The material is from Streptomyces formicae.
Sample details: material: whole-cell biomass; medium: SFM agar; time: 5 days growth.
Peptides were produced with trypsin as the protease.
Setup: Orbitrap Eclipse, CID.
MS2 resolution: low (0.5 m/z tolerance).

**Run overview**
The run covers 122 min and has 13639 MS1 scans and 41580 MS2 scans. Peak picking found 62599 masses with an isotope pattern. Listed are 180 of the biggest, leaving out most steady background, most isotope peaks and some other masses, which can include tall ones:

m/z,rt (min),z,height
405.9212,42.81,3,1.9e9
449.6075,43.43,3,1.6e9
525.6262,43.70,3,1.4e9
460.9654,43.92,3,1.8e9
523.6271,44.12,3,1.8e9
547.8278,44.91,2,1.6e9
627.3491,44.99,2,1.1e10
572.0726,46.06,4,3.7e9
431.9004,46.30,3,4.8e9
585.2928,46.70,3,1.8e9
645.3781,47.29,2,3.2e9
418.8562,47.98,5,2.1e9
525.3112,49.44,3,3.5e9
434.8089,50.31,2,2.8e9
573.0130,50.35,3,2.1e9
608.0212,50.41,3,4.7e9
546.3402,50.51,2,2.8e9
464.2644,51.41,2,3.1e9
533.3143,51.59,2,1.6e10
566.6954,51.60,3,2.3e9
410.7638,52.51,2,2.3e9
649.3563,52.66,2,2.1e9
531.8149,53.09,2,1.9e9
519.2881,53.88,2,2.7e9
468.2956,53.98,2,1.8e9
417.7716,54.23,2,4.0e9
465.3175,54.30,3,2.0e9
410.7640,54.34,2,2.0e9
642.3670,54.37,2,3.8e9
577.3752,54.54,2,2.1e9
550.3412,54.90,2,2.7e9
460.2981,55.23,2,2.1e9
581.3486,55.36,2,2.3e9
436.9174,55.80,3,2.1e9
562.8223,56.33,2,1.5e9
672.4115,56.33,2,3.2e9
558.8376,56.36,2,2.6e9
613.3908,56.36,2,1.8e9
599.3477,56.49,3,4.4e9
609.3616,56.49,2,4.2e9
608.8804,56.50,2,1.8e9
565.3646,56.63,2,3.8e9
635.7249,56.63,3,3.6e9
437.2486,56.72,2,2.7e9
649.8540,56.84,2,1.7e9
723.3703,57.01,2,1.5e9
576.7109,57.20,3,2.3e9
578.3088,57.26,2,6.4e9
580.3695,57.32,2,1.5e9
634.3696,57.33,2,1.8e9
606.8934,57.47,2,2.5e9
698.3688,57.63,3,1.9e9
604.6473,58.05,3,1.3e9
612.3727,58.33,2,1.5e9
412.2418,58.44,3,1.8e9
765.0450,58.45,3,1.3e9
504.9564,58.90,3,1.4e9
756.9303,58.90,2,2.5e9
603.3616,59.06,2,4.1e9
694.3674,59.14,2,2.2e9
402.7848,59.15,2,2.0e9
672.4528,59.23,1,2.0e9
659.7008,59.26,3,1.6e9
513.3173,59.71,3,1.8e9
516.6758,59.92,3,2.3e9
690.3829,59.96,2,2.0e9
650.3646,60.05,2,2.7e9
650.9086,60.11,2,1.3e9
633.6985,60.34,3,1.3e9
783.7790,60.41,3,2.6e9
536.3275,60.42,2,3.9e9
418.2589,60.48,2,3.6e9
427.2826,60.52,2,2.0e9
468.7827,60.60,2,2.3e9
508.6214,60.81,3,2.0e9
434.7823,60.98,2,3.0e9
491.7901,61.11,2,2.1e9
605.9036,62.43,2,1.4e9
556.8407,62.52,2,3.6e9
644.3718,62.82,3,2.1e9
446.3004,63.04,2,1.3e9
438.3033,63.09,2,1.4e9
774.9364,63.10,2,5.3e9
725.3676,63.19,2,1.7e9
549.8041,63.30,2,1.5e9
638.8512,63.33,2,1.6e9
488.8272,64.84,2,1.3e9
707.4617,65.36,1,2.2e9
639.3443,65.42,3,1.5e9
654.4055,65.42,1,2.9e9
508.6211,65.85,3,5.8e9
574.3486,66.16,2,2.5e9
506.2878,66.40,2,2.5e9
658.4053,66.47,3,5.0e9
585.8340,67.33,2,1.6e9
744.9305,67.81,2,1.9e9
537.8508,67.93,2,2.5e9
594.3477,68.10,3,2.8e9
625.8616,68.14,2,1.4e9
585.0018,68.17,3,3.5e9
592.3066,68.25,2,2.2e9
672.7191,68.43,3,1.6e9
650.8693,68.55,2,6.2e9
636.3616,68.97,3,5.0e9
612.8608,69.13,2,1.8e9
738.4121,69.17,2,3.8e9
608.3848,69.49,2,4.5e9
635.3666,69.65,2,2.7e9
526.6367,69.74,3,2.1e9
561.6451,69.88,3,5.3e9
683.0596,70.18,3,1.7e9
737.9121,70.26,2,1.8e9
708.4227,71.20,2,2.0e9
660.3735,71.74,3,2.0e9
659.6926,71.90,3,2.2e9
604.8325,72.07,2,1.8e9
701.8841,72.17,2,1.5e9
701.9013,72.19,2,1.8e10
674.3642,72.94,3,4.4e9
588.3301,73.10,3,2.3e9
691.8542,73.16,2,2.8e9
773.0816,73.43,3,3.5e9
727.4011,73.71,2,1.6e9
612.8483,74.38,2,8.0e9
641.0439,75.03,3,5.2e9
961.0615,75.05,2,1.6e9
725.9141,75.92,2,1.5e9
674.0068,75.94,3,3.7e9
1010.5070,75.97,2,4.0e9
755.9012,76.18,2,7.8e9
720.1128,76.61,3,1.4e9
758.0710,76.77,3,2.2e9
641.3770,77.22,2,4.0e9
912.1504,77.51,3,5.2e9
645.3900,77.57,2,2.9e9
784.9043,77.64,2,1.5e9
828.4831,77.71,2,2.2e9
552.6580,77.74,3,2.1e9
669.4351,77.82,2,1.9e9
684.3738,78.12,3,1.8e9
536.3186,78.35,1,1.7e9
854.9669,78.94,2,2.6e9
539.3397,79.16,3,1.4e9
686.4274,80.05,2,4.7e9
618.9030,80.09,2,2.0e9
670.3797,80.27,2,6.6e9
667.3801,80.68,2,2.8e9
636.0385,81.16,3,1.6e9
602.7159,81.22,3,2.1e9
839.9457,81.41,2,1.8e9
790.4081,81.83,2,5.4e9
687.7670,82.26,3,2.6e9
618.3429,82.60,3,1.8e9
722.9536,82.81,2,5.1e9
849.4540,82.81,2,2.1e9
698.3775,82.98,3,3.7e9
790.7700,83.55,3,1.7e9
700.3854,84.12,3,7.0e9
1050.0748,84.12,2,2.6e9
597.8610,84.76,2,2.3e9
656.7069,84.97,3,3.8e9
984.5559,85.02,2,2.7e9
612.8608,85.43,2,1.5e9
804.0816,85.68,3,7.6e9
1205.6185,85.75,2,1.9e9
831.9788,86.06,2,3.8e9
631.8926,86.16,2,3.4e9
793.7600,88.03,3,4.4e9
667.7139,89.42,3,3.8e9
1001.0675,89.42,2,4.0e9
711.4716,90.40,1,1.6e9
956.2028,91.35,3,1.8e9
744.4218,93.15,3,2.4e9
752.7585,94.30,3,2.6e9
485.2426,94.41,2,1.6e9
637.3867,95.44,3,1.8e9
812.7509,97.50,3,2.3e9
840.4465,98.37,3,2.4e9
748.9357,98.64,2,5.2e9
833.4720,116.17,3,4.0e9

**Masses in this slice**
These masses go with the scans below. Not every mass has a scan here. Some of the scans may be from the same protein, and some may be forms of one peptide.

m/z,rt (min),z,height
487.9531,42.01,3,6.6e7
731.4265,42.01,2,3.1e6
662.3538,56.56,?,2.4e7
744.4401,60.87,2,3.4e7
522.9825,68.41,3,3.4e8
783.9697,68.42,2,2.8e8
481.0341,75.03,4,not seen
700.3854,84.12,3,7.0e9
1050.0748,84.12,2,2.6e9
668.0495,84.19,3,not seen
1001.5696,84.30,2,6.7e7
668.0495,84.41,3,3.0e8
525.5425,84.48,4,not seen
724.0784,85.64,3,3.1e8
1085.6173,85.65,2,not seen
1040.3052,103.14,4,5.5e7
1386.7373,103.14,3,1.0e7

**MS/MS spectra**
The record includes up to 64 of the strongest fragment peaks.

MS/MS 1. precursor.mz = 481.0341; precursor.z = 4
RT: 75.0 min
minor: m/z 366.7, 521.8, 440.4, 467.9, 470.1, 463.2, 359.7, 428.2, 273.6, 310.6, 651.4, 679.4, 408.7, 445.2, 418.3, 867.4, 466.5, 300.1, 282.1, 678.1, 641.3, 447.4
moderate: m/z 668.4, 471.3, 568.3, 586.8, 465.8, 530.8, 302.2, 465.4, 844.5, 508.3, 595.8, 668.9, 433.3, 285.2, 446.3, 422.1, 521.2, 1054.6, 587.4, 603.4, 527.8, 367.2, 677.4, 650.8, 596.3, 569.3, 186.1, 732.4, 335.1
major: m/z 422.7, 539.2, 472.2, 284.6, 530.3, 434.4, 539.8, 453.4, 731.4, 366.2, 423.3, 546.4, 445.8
Fragment ions: 422.7 -> b6^2, 539.2 -> y10^2, 284.6 -> y5^2, 530.3 -> y10-H2O^2, 434.4 -> y8^2, 731.4 -> b5, 546.4 -> b3, 668.4 -> b11-H2O^2, 471.3 -> y4, 568.3 -> y5, 586.8 -> y11-H2O^2, 302.2 -> b4^2, 844.5 -> b6, 595.8 -> y11^2, 433.3 -> b2, 285.2 -> y2-H2O, 1054.6 -> b8, 603.4 -> b4, 677.4 -> b11^2, 569.3 -> y5 13C, 732.4 -> b5 13C, 335.1 -> y6^2, 867.4 -> y8
Peptide candidates:
#1 (tmtpro)-AGIGQLPIPTTPPAQR | near certain, 99%
Protein: Uncharacterized protein (KY5_6405c, A0A291QIZ3)

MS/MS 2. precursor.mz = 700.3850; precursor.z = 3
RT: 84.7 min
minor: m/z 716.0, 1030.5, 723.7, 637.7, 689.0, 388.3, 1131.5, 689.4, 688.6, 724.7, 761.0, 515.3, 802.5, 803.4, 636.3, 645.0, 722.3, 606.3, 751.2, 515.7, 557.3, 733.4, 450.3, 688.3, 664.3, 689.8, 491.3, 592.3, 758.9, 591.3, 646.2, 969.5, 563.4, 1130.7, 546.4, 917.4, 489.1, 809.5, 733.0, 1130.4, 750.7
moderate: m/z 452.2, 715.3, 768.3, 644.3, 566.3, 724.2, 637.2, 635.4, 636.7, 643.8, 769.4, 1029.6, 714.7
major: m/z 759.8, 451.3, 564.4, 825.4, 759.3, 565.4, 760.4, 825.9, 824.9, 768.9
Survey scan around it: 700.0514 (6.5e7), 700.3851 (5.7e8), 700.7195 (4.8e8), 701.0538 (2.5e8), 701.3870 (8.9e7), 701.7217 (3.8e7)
Fragment ions: 451.3 -> y1, 564.4 -> y2, 825.4 -> b12^2, 759.3 -> b11-H2O^2, 565.4 -> y2 13C, 768.9 -> b11^2, 452.2 -> y1 13C, 724.2 -> b10-H2O^2 or b10-NH3^2, 635.4 -> y3, 1029.6 -> b6, 689.4 -> b9^2, 515.3 -> b6^2, 802.5 -> b4, 636.3 -> y3 13C, 722.3 -> y4, 606.3 -> b2
Peptide candidates:
#1 (tmtpro)-WDPVNLTC(cam)SSALK(tmtpro) | near certain, 99%
Protein: Uncharacterized protein (KY5_6405c, A0A291QIZ3)

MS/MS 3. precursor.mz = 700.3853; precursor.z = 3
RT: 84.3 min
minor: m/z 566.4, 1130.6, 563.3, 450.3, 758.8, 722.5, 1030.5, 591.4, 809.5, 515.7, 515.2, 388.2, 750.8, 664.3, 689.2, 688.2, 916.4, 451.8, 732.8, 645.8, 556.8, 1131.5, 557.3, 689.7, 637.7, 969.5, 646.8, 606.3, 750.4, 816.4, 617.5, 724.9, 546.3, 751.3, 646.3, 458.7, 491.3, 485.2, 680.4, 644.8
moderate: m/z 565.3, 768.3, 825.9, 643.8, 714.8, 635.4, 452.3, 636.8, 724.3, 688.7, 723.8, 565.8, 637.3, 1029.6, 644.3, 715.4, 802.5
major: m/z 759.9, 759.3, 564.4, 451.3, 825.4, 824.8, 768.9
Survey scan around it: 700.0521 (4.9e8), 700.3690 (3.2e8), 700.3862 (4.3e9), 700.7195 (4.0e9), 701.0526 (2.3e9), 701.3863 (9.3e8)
The same precursor as scan 2 and at about the same time. The peaks in common include scan 2's b4, b6, b6^2, b12^2, y1, y2, y3 and y4.
Fragment ions: 759.3 -> b11-H2O^2, 564.4 -> y2, 451.3 -> y1, 825.4 -> b12^2, 565.3 -> y2 13C, 768.3 -> b11^2, 635.4 -> y3, 636.8 -> b8-H2O^2, 723.8 -> b10-H2O^2, 565.8 -> b7^2, 1029.6 -> b6, 802.5 -> b4, 1130.6 -> b7, 722.5 -> y4, 1030.5 -> b6 13C, 809.5 -> y5, 515.2 -> b6^2, 916.4 -> b5, 732.8 -> b10^2, 645.8 -> b8^2, 556.8 -> b7-H2O^2, 1131.5 -> b7 13C, 969.5 -> y6, 491.3 -> b1
Peptide candidates:
#1 (tmtpro)-WDPVNLTC(cam)SSALK(tmtpro) | near certain, 99%
Protein: Uncharacterized protein (KY5_6405c, A0A291QIZ3)

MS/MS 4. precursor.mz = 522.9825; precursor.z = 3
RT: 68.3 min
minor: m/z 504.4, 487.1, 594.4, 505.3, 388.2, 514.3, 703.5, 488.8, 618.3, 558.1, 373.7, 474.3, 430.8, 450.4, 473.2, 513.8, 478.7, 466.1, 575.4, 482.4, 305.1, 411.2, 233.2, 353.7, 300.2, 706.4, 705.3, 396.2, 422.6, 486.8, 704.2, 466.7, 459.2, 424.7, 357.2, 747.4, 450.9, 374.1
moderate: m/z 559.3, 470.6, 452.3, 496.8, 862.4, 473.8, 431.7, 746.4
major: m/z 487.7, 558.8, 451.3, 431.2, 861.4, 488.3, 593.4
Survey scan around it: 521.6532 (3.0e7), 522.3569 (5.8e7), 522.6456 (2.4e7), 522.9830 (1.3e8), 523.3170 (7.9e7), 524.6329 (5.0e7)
Fragment ions: 487.7 -> b6^2, 558.8 -> b8^2, 451.3 -> y1, 431.2 -> b5^2, 861.4 -> b5, 593.4 -> y3, 452.3 -> y1 13C, 862.4 -> b5 13C, 746.4 -> b4, 504.4 -> y2-H2O, 594.4 -> y3 13C, 514.3 -> b7-H2O^2, 618.3 -> b3, 373.7 -> b4^2, 747.4 -> b4 13C
Peptide candidates:
#1 (tmtpro)-AELQDLAAK(tmtpro) | near certain, 99%
Protein: Uncharacterized protein (KY5_6405c, A0A291QIZ3)

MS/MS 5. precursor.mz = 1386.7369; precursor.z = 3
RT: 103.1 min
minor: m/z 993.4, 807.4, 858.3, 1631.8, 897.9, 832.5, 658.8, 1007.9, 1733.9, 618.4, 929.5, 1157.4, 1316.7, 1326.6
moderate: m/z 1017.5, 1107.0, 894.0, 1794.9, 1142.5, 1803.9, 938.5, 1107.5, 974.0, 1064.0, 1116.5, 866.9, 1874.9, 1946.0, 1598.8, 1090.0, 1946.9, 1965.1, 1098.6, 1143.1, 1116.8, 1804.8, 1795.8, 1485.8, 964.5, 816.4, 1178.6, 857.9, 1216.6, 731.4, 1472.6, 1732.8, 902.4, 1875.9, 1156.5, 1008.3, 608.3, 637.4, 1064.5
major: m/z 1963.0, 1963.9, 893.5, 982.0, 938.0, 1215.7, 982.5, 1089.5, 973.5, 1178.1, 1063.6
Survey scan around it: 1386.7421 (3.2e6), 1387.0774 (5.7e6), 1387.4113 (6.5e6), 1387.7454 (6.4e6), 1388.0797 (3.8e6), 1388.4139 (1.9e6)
Fragment ions: 1963.0 -> y16, 1963.9 -> y16 13C, 982.0 -> y16^2, 938.0 -> b16^2, 1215.7 -> b9, 1089.5 -> b19-H2O^2, 973.5 -> b17^2, 1178.1 -> y20^2, 1063.6 -> y17^2, 1017.5 -> b7 or b18^2, 1107.0 -> y18^2, 1794.9 -> y14, 1142.5 -> y19^2, 1803.9 -> b15, 1116.5 -> b8, 866.9 -> b14^2, 1874.9 -> b16, 1946.0 -> b17, 1598.8 -> y12, 1946.9 -> b17 13C, 1098.6 -> b8-H2O or b19^2, 1804.8 -> b15 13C, 1795.8 -> y14 13C, 1485.8 -> y11, 964.5 -> b17-H2O^2, 816.4 -> b13^2, 1216.6 -> b9 13C, 731.4 -> b4, 1732.8 -> b14, 902.4 -> b15^2, 1875.9 -> b16 13C, 1156.5 -> y8, 608.3 -> b9^2, 637.4 -> y3, 993.4 -> y7, 807.4 -> y5, 1631.8 -> b13, 897.9 -> y14^2, 832.5 -> b5, 658.8 -> b10^2, 1007.9 -> b18-H2O^2, 1733.9 -> b14 13C, 618.4 -> b3, 1157.4 -> y8 13C, 1316.7 -> b10
Peptide candidates:
#1 (tmtpro)-VVDITGQVVTEDATAAASYPAPVITDIYGEAVDAK(tmtpro) | near certain, 99%
Protein: Uncharacterized protein (KY5_6405c, A0A291QIZ3)

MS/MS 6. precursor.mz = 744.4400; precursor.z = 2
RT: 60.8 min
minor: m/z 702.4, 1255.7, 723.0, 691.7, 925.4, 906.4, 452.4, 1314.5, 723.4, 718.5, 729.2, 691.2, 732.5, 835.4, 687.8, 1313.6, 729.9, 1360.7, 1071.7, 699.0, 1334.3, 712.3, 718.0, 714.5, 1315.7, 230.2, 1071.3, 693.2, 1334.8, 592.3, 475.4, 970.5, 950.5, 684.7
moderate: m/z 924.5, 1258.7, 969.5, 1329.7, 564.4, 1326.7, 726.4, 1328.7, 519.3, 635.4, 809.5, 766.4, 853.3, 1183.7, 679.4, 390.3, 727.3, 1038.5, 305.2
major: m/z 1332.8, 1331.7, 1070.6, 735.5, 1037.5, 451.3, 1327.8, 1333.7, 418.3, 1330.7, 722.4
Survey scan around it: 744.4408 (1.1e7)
Relative to scan 2, this peptide measures about 611.27 Da lighter. Recurring here: scan 2's y1, y2, y3 and y4. Shifted by that mass: that scan's b6 to 418.3 (b1 here).
Fragment ions: 1070.6 -> y7, 735.5 -> prec-H2O^2, 1037.5 -> b7, 451.3 -> y1, 418.3 -> b1, 722.4 -> y4, 924.5 -> b6, 969.5 -> y6, 564.4 -> y2, 519.3 -> b2, 635.4 -> y3, 809.5 -> y5, 766.4 -> b4, 853.3 -> b5, 679.4 -> b3, 390.3 -> a1, 1038.5 -> b7 13C, 925.4 -> b6 13C, 906.4 -> b6-H2O, 452.4 -> y1 13C, 835.4 -> b5-H2O, 970.5 -> y6 13C
Peptide candidates:
#1 (tmtpro)-LTC(cam)SSALK(tmtpro) | near certain, 99%
Protein: Uncharacterized protein (KY5_6405c, A0A291QIZ3)

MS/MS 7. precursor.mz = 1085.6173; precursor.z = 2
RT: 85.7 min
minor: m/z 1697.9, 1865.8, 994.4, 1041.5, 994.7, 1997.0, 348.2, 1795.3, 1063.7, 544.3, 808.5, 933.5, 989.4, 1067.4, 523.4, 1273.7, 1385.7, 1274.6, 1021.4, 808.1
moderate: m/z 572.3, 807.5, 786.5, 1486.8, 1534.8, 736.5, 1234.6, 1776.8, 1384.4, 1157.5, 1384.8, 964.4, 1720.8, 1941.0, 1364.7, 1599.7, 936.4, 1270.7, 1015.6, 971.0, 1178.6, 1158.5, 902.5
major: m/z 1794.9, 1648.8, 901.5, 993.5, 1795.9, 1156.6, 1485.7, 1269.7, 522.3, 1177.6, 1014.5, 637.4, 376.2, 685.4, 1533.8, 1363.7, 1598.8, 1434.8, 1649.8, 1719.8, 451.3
Relative to scan 5, the neutral mass is about 1987.97 Da lighter. Shared peaks include that scan's y3, y5, y7, y8, y11, y12 and y14.
Fragment ions: 1794.9 -> y14, 1648.8 -> b13, 901.5 -> b6, 993.5 -> y7, 1156.6 -> y8, 1485.7 -> y11, 1269.7 -> y9, 522.3 -> y2, 1177.6 -> b8, 1014.5 -> b7, 637.4 -> y3, 376.2 -> b1, 685.4 -> b4, 1533.8 -> b12, 1363.7 -> b10, 1598.8 -> y12, 1434.8 -> b11, 1649.8 -> b13 13C, 1719.8 -> b14, 451.3 -> y1, 572.3 -> b3, 807.5 -> y5, 786.5 -> b5, 1486.8 -> y11 13C, 1534.8 -> b12 13C, 736.5 -> y4, 1234.6 -> b9, 1157.5 -> y8 13C, 1384.8 -> y10, 1720.8 -> b14 13C, 1364.7 -> b10 13C, 1599.7 -> y12 13C, 936.4 -> y6, 1270.7 -> y9 13C, 1015.6 -> b7 13C, 1178.6 -> b8 13C, 902.5 -> b6 13C, 1697.9 -> y13, 994.4 -> y7 13C, 348.2 -> a1, 544.3 -> a3, 523.4 -> y2 13C, 1385.7 -> y10 13C
Peptide candidates:
#1 (tmtpro)-APVITDIYGEAVDAK(tmtpro) | near certain, 99%
Protein: Uncharacterized protein (KY5_6405c, A0A291QIZ3)

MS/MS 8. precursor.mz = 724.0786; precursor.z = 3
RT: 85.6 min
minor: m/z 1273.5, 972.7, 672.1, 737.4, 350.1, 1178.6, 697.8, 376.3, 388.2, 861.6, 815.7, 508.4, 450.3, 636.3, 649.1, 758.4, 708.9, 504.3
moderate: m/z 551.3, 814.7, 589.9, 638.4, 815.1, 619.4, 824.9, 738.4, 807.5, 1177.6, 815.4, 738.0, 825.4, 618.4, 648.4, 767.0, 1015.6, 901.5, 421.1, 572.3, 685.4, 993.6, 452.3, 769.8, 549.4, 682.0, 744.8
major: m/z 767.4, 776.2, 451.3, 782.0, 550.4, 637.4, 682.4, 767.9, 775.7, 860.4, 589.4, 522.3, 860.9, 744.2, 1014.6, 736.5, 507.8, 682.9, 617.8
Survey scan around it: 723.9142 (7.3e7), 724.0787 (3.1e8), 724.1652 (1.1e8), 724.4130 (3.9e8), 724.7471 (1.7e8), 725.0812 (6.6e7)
Same neutral mass as scan 7, in a different charge state and at about the same time. Recurring here: that scan's b7, b8, y1, y2, y3, y4, y5 and y7.
Fragment ions: 767.4 -> b12^2, 451.3 -> y1, 637.4 -> y3, 682.4 -> b10^2, 860.4 -> b14^2, 589.4 -> b8^2, 522.3 -> y2, 1014.6 -> b7, 736.5 -> y4, 507.8 -> b7^2, 617.8 -> b9^2, 638.4 -> y3 13C, 619.4 -> y3-H2O, 824.9 -> b13^2, 807.5 -> y5, 1177.6 -> b8, 1015.6 -> b7 13C, 901.5 -> b6, 572.3 -> b3, 685.4 -> b4, 993.6 -> y7, 452.3 -> y1 13C, 737.4 -> y4 13C, 1178.6 -> b8 13C, 376.3 -> b1, 708.9 -> b11-H2O^2, 504.3 -> y2-H2O
Peptide candidates:
#1 (tmtpro)-APVITDIYGEAVDAK(tmtpro) | near certain, 99%
Protein: Uncharacterized protein (KY5_6405c, A0A291QIZ3)

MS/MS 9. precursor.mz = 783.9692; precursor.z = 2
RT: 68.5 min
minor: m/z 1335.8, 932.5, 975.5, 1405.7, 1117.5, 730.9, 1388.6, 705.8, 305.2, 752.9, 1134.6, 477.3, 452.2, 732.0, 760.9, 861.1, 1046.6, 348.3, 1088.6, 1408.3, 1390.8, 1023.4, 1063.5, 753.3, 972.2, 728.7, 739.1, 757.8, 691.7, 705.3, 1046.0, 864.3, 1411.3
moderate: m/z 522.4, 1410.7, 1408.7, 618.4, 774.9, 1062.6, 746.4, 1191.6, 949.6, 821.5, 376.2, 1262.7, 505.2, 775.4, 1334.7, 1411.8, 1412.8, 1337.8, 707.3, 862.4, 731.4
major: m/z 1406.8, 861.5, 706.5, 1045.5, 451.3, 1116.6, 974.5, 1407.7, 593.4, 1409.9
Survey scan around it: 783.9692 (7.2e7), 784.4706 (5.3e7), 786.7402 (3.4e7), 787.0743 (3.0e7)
Same neutral mass as scan 4, in a different charge state and at about the same time. Shared peaks include that scan's b3, b4, b5, y1 and y3.
Fragment ions: 861.5 -> b5, 706.5 -> y4, 1045.5 -> b7, 451.3 -> y1, 1116.6 -> b8, 974.5 -> b6, 593.4 -> y3, 522.4 -> y2, 618.4 -> b3, 774.9 -> prec-H2O^2, 1062.6 -> y7, 746.4 -> b4, 1191.6 -> y8, 949.6 -> y6, 821.5 -> y5, 376.2 -> b1, 505.2 -> b2, 707.3 -> y4 13C, 862.4 -> b5 13C, 932.5 -> y6-NH3, 975.5 -> b6 13C, 1117.5 -> b8 13C, 477.3 -> a2, 452.2 -> y1 13C, 348.3 -> a1, 1088.6 -> a8, 1063.5 -> y7 13C
Peptide candidates:
#1 (tmtpro)-AELQDLAAK(tmtpro) | near certain, 99%
Protein: Uncharacterized protein (KY5_6405c, A0A291QIZ3)

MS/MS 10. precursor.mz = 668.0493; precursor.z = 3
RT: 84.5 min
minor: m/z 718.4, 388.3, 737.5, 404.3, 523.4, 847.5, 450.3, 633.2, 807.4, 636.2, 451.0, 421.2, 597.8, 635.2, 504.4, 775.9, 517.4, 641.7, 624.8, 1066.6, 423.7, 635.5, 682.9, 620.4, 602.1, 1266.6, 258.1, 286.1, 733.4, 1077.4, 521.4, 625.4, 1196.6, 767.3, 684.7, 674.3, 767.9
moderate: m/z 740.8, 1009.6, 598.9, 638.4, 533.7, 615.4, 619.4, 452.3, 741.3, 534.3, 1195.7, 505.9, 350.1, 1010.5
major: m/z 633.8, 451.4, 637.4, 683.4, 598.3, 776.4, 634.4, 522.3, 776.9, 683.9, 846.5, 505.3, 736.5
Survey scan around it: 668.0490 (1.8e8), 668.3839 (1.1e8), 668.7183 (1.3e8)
Relative to scan 8, the neutral mass is about 168.09 Da lighter. The peaks in common include scan 8's y1, y2, y3, y4 and y5. Shifted by that mass: that scan's b3 to 404.3 (b1 here), b4 to 517.4 (b2 here), b6 to 733.4 (b4 here), b7 to 846.5 (b5 here), b8 to 1009.6 (b6 here).
Fragment ions: 633.8 -> b9^2, 451.4 -> y1, 637.4 -> y3, 683.4 -> b10^2, 598.3 -> b8^2, 776.4 -> b12^2, 522.3 -> y2, 846.5 -> b5, 505.3 -> b6^2 or y2-NH3, 736.5 -> y4, 740.8 -> b11^2, 1009.6 -> b6, 638.4 -> y3 13C, 533.7 -> b7^2, 619.4 -> y3-H2O, 452.3 -> y1 13C, 1195.7 -> b8, 1010.5 -> b6 13C, 718.4 -> y4-H2O, 737.5 -> y4 13C, 404.3 -> b1, 523.4 -> y2 13C, 847.5 -> b5 13C, 807.4 -> y5, 504.4 -> y2-H2O, 517.4 -> b2, 624.8 -> b9-H2O^2, 1066.6 -> b7, 1266.6 -> b9, 733.4 -> b4, 1196.6 -> b8 13C
Peptide candidates:
#1 (tmtpro)-VITDIYGEAVDAK(tmtpro) | near certain, 99%
Protein: Uncharacterized protein (KY5_6405c, A0A291QIZ3)

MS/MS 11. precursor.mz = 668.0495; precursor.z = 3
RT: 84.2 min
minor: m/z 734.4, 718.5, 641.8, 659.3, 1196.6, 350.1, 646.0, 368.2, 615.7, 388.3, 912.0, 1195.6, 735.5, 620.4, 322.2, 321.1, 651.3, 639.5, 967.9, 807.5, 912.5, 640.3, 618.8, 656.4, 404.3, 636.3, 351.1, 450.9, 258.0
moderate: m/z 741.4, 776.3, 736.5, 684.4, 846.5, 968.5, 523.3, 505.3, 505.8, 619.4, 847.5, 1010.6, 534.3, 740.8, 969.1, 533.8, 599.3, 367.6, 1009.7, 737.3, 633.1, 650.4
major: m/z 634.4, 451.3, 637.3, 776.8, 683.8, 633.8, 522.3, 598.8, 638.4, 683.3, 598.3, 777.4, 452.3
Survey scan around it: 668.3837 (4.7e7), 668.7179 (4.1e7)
Same precursor as scan 10 and at about the same time. Recurring here: scan 10's b10^2, b11^2, b12^2, y1, y2, y3, y4 and y5.
Fragment ions: 451.3 -> y1, 637.3 -> y3, 776.8 -> b12^2, 683.8 -> b10^2, 633.8 -> b9^2, 522.3 -> y2, 598.8 -> b8^2, 638.4 -> y3 13C, 452.3 -> y1 13C, 736.5 -> y4, 846.5 -> b5, 523.3 -> y2 13C, 505.3 -> b6^2 or y2-NH3, 619.4 -> y3-H2O, 740.8 -> b11^2, 533.8 -> b7^2, 1009.7 -> b6, 737.3 -> y4 13C, 734.4 -> y11-H2O^2, 718.5 -> y4-H2O, 1195.6 -> b8, 807.5 -> y5, 404.3 -> b1
Peptide candidates:
#1 (tmtpro)-VITDIYGEAVDAK(tmtpro) | near certain, 99%
Protein: Uncharacterized protein (KY5_6405c, A0A291QIZ3)

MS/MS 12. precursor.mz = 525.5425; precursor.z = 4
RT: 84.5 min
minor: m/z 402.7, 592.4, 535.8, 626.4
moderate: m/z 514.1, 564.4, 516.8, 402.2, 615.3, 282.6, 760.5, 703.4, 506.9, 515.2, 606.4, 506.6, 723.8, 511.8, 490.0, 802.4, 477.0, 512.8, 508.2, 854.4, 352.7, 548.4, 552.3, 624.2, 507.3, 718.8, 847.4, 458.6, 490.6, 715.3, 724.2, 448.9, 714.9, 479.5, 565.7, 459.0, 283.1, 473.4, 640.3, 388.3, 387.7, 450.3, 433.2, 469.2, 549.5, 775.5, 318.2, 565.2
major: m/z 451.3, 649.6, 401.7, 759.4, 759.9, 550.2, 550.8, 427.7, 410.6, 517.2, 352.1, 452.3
Same neutral mass as scan 3, in a different charge state and at about the same time. Recurring here: that scan's b4, y1 and y2.
Fragment ions: 451.3 -> y1, 649.6 -> y9^2, 401.7 -> b4^2, 759.4 -> b11-H2O^2, 452.3 -> y1 13C, 564.4 -> y2, 703.4 -> b3, 606.4 -> b2, 802.4 -> b4, 565.2 -> y2 13C, 592.4 -> y8^2, 535.8 -> y7^2
Peptide candidates:
#1 (tmtpro)-WDPVNLTC(cam)SSALK(tmtpro) | near certain, 99%
Protein: Uncharacterized protein (KY5_6405c, A0A291QIZ3)

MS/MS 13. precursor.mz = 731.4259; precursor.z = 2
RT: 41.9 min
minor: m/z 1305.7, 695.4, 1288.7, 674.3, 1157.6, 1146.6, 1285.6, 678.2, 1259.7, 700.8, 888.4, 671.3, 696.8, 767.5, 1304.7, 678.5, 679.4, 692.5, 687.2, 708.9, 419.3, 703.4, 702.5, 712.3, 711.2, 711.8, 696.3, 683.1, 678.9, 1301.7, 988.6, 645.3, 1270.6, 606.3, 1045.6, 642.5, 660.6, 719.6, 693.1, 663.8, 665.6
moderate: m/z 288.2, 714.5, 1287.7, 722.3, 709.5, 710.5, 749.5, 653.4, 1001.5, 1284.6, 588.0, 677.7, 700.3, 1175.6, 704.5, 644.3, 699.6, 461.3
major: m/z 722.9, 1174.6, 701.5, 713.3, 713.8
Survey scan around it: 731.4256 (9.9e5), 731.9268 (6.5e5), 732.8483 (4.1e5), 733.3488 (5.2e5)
Fragment ions: 1174.6 -> b8, 288.2 -> y2, 1287.7 -> b9, 722.3 -> prec-H2O^2, 1001.5 -> y9, 588.0 -> b8^2, 1175.6 -> b8 13C, 461.3 -> b1, 1288.7 -> b9 13C, 1157.6 -> b8-NH3, 1146.6 -> a8, 1259.7 -> a9, 888.4 -> y8, 671.3 -> y6-H2O, 988.6 -> b6, 1045.6 -> b7
Peptide candidates:
#1 (tmtpro)-RLAQTNGELR | near certain, 99%
Protein: Uncharacterized protein (KY5_6405c, A0A291QIZ3)

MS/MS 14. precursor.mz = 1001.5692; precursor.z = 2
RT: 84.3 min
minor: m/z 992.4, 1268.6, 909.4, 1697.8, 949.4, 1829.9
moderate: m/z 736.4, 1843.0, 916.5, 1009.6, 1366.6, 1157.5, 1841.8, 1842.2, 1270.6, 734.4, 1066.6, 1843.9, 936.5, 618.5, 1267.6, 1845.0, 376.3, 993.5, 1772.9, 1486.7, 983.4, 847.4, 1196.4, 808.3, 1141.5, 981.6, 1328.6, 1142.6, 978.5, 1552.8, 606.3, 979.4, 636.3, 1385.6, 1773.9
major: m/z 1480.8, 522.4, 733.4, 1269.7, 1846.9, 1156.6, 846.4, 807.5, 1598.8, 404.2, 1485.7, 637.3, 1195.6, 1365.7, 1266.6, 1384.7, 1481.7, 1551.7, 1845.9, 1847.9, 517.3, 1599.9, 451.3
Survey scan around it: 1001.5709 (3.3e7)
The same neutral mass as scan 10, at another charge and at about the same time. Shared peaks include scan 10's b7, b8, b9, y1, y2, y3, y4 and y5.
Fragment ions: 1480.8 -> b11, 522.4 -> y2, 733.4 -> b4, 1269.7 -> y9, 1156.6 -> y8, 846.4 -> b5, 807.5 -> y5, 1598.8 -> y12, 404.2 -> b1, 1485.7 -> y11, 637.3 -> y3, 1195.6 -> b8, 1365.7 -> b10, 1266.6 -> b9, 1384.7 -> y10, 1481.7 -> b11 13C, 1551.7 -> b12, 517.3 -> b2, 1599.9 -> y12 13C, 451.3 -> y1, 736.4 -> y4, 1009.6 -> b6, 1366.6 -> b10 13C, 1157.5 -> y8 13C, 1270.6 -> y9 13C, 734.4 -> b4 13C, 1066.6 -> b7, 936.5 -> y6, 618.5 -> b3, 1267.6 -> b9 13C, 376.3 -> a1, 993.5 -> y7, 1486.7 -> y11 13C, 847.4 -> b5 13C, 1196.4 -> b8 13C, 808.3 -> y5 13C, 981.6 -> a6, 1552.8 -> b12 13C, 1385.6 -> y10 13C
Peptide candidates:
#1 (tmtpro)-VITDIYGEAVDAK(tmtpro) | near certain, 99%
Protein: Uncharacterized protein (KY5_6405c, A0A291QIZ3)

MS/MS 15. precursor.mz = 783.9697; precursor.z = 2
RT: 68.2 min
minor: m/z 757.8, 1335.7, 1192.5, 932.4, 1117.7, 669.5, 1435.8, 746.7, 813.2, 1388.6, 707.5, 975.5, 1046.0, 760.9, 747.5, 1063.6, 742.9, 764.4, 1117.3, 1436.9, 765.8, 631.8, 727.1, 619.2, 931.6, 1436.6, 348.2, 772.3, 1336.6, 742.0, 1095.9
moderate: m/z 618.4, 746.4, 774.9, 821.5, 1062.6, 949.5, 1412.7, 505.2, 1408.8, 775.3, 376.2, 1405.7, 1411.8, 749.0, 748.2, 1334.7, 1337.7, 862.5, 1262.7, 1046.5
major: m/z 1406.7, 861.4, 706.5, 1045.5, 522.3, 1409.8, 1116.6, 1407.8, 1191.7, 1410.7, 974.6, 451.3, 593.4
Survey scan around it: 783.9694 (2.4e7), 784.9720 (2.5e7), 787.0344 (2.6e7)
Same neutral mass as scan 4, at another charge and at about the same time. The peaks in common include that scan's b3, b4, b5, y1 and y3.
Fragment ions: 861.4 -> b5, 706.5 -> y4, 1045.5 -> b7, 522.3 -> y2, 1116.6 -> b8, 1191.7 -> y8, 974.6 -> b6, 451.3 -> y1, 593.4 -> y3, 618.4 -> b3, 746.4 -> b4, 774.9 -> prec-H2O^2, 821.5 -> y5, 1062.6 -> y7, 949.5 -> y6, 505.2 -> b2, 376.2 -> b1, 862.5 -> b5 13C, 1192.5 -> y8 13C, 707.5 -> y4 13C, 975.5 -> b6 13C, 1063.6 -> y7 13C, 619.2 -> b3 13C, 931.6 -> y6-H2O, 348.2 -> a1
Peptide candidates:
#1 (tmtpro)-AELQDLAAK(tmtpro) | near certain, 99%
Protein: Uncharacterized protein (KY5_6405c, A0A291QIZ3)

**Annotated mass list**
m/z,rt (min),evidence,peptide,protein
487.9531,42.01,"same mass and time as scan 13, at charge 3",(tmtpro)-RLAQTNGELR,Uncharacterized protein (A0A291QIZ3)
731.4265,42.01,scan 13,(tmtpro)-RLAQTNGELR,Uncharacterized protein (A0A291QIZ3)
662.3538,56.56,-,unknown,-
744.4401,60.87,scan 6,(tmtpro)-LTC(cam)SSALK(tmtpro),Uncharacterized protein (A0A291QIZ3)
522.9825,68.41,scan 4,(tmtpro)-AELQDLAAK(tmtpro),Uncharacterized protein (A0A291QIZ3)
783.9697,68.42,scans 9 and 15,(tmtpro)-AELQDLAAK(tmtpro),Uncharacterized protein (A0A291QIZ3)
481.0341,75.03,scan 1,(tmtpro)-AGIGQLPIPTTPPAQR,Uncharacterized protein (A0A291QIZ3)
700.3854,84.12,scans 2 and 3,(tmtpro)-WDPVNLTC(cam)SSALK(tmtpro),Uncharacterized protein (A0A291QIZ3)
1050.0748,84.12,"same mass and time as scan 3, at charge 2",(tmtpro)-WDPVNLTC(cam)SSALK(tmtpro),Uncharacterized protein (A0A291QIZ3)
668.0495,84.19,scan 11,(tmtpro)-VITDIYGEAVDAK(tmtpro),Uncharacterized protein (A0A291QIZ3)
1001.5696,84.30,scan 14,(tmtpro)-VITDIYGEAVDAK(tmtpro),Uncharacterized protein (A0A291QIZ3)
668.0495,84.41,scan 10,(tmtpro)-VITDIYGEAVDAK(tmtpro),Uncharacterized protein (A0A291QIZ3)
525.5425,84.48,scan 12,(tmtpro)-WDPVNLTC(cam)SSALK(tmtpro),Uncharacterized protein (A0A291QIZ3)
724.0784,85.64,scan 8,(tmtpro)-APVITDIYGEAVDAK(tmtpro),Uncharacterized protein (A0A291QIZ3)
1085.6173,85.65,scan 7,(tmtpro)-APVITDIYGEAVDAK(tmtpro),Uncharacterized protein (A0A291QIZ3)
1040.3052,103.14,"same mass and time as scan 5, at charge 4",(tmtpro)-VVDITGQVVTEDATAAASYPAPVITDIYGEAVDAK(tmtpro),Uncharacterized protein (A0A291QIZ3)
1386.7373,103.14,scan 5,(tmtpro)-VVDITGQVVTEDATAAASYPAPVITDIYGEAVDAK(tmtpro),Uncharacterized protein (A0A291QIZ3)

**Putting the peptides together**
- Scans 1, 2, 3, 4, 5, 6, 7, 8, 9, 10, 11, 12, 13, 14 and 15: 8 peptides of Uncharacterized protein (KY5_6405c, A0A291QIZ3). These scans cover residues 97-105, 143-177, 218-240 and 253-268 of its 269 residues.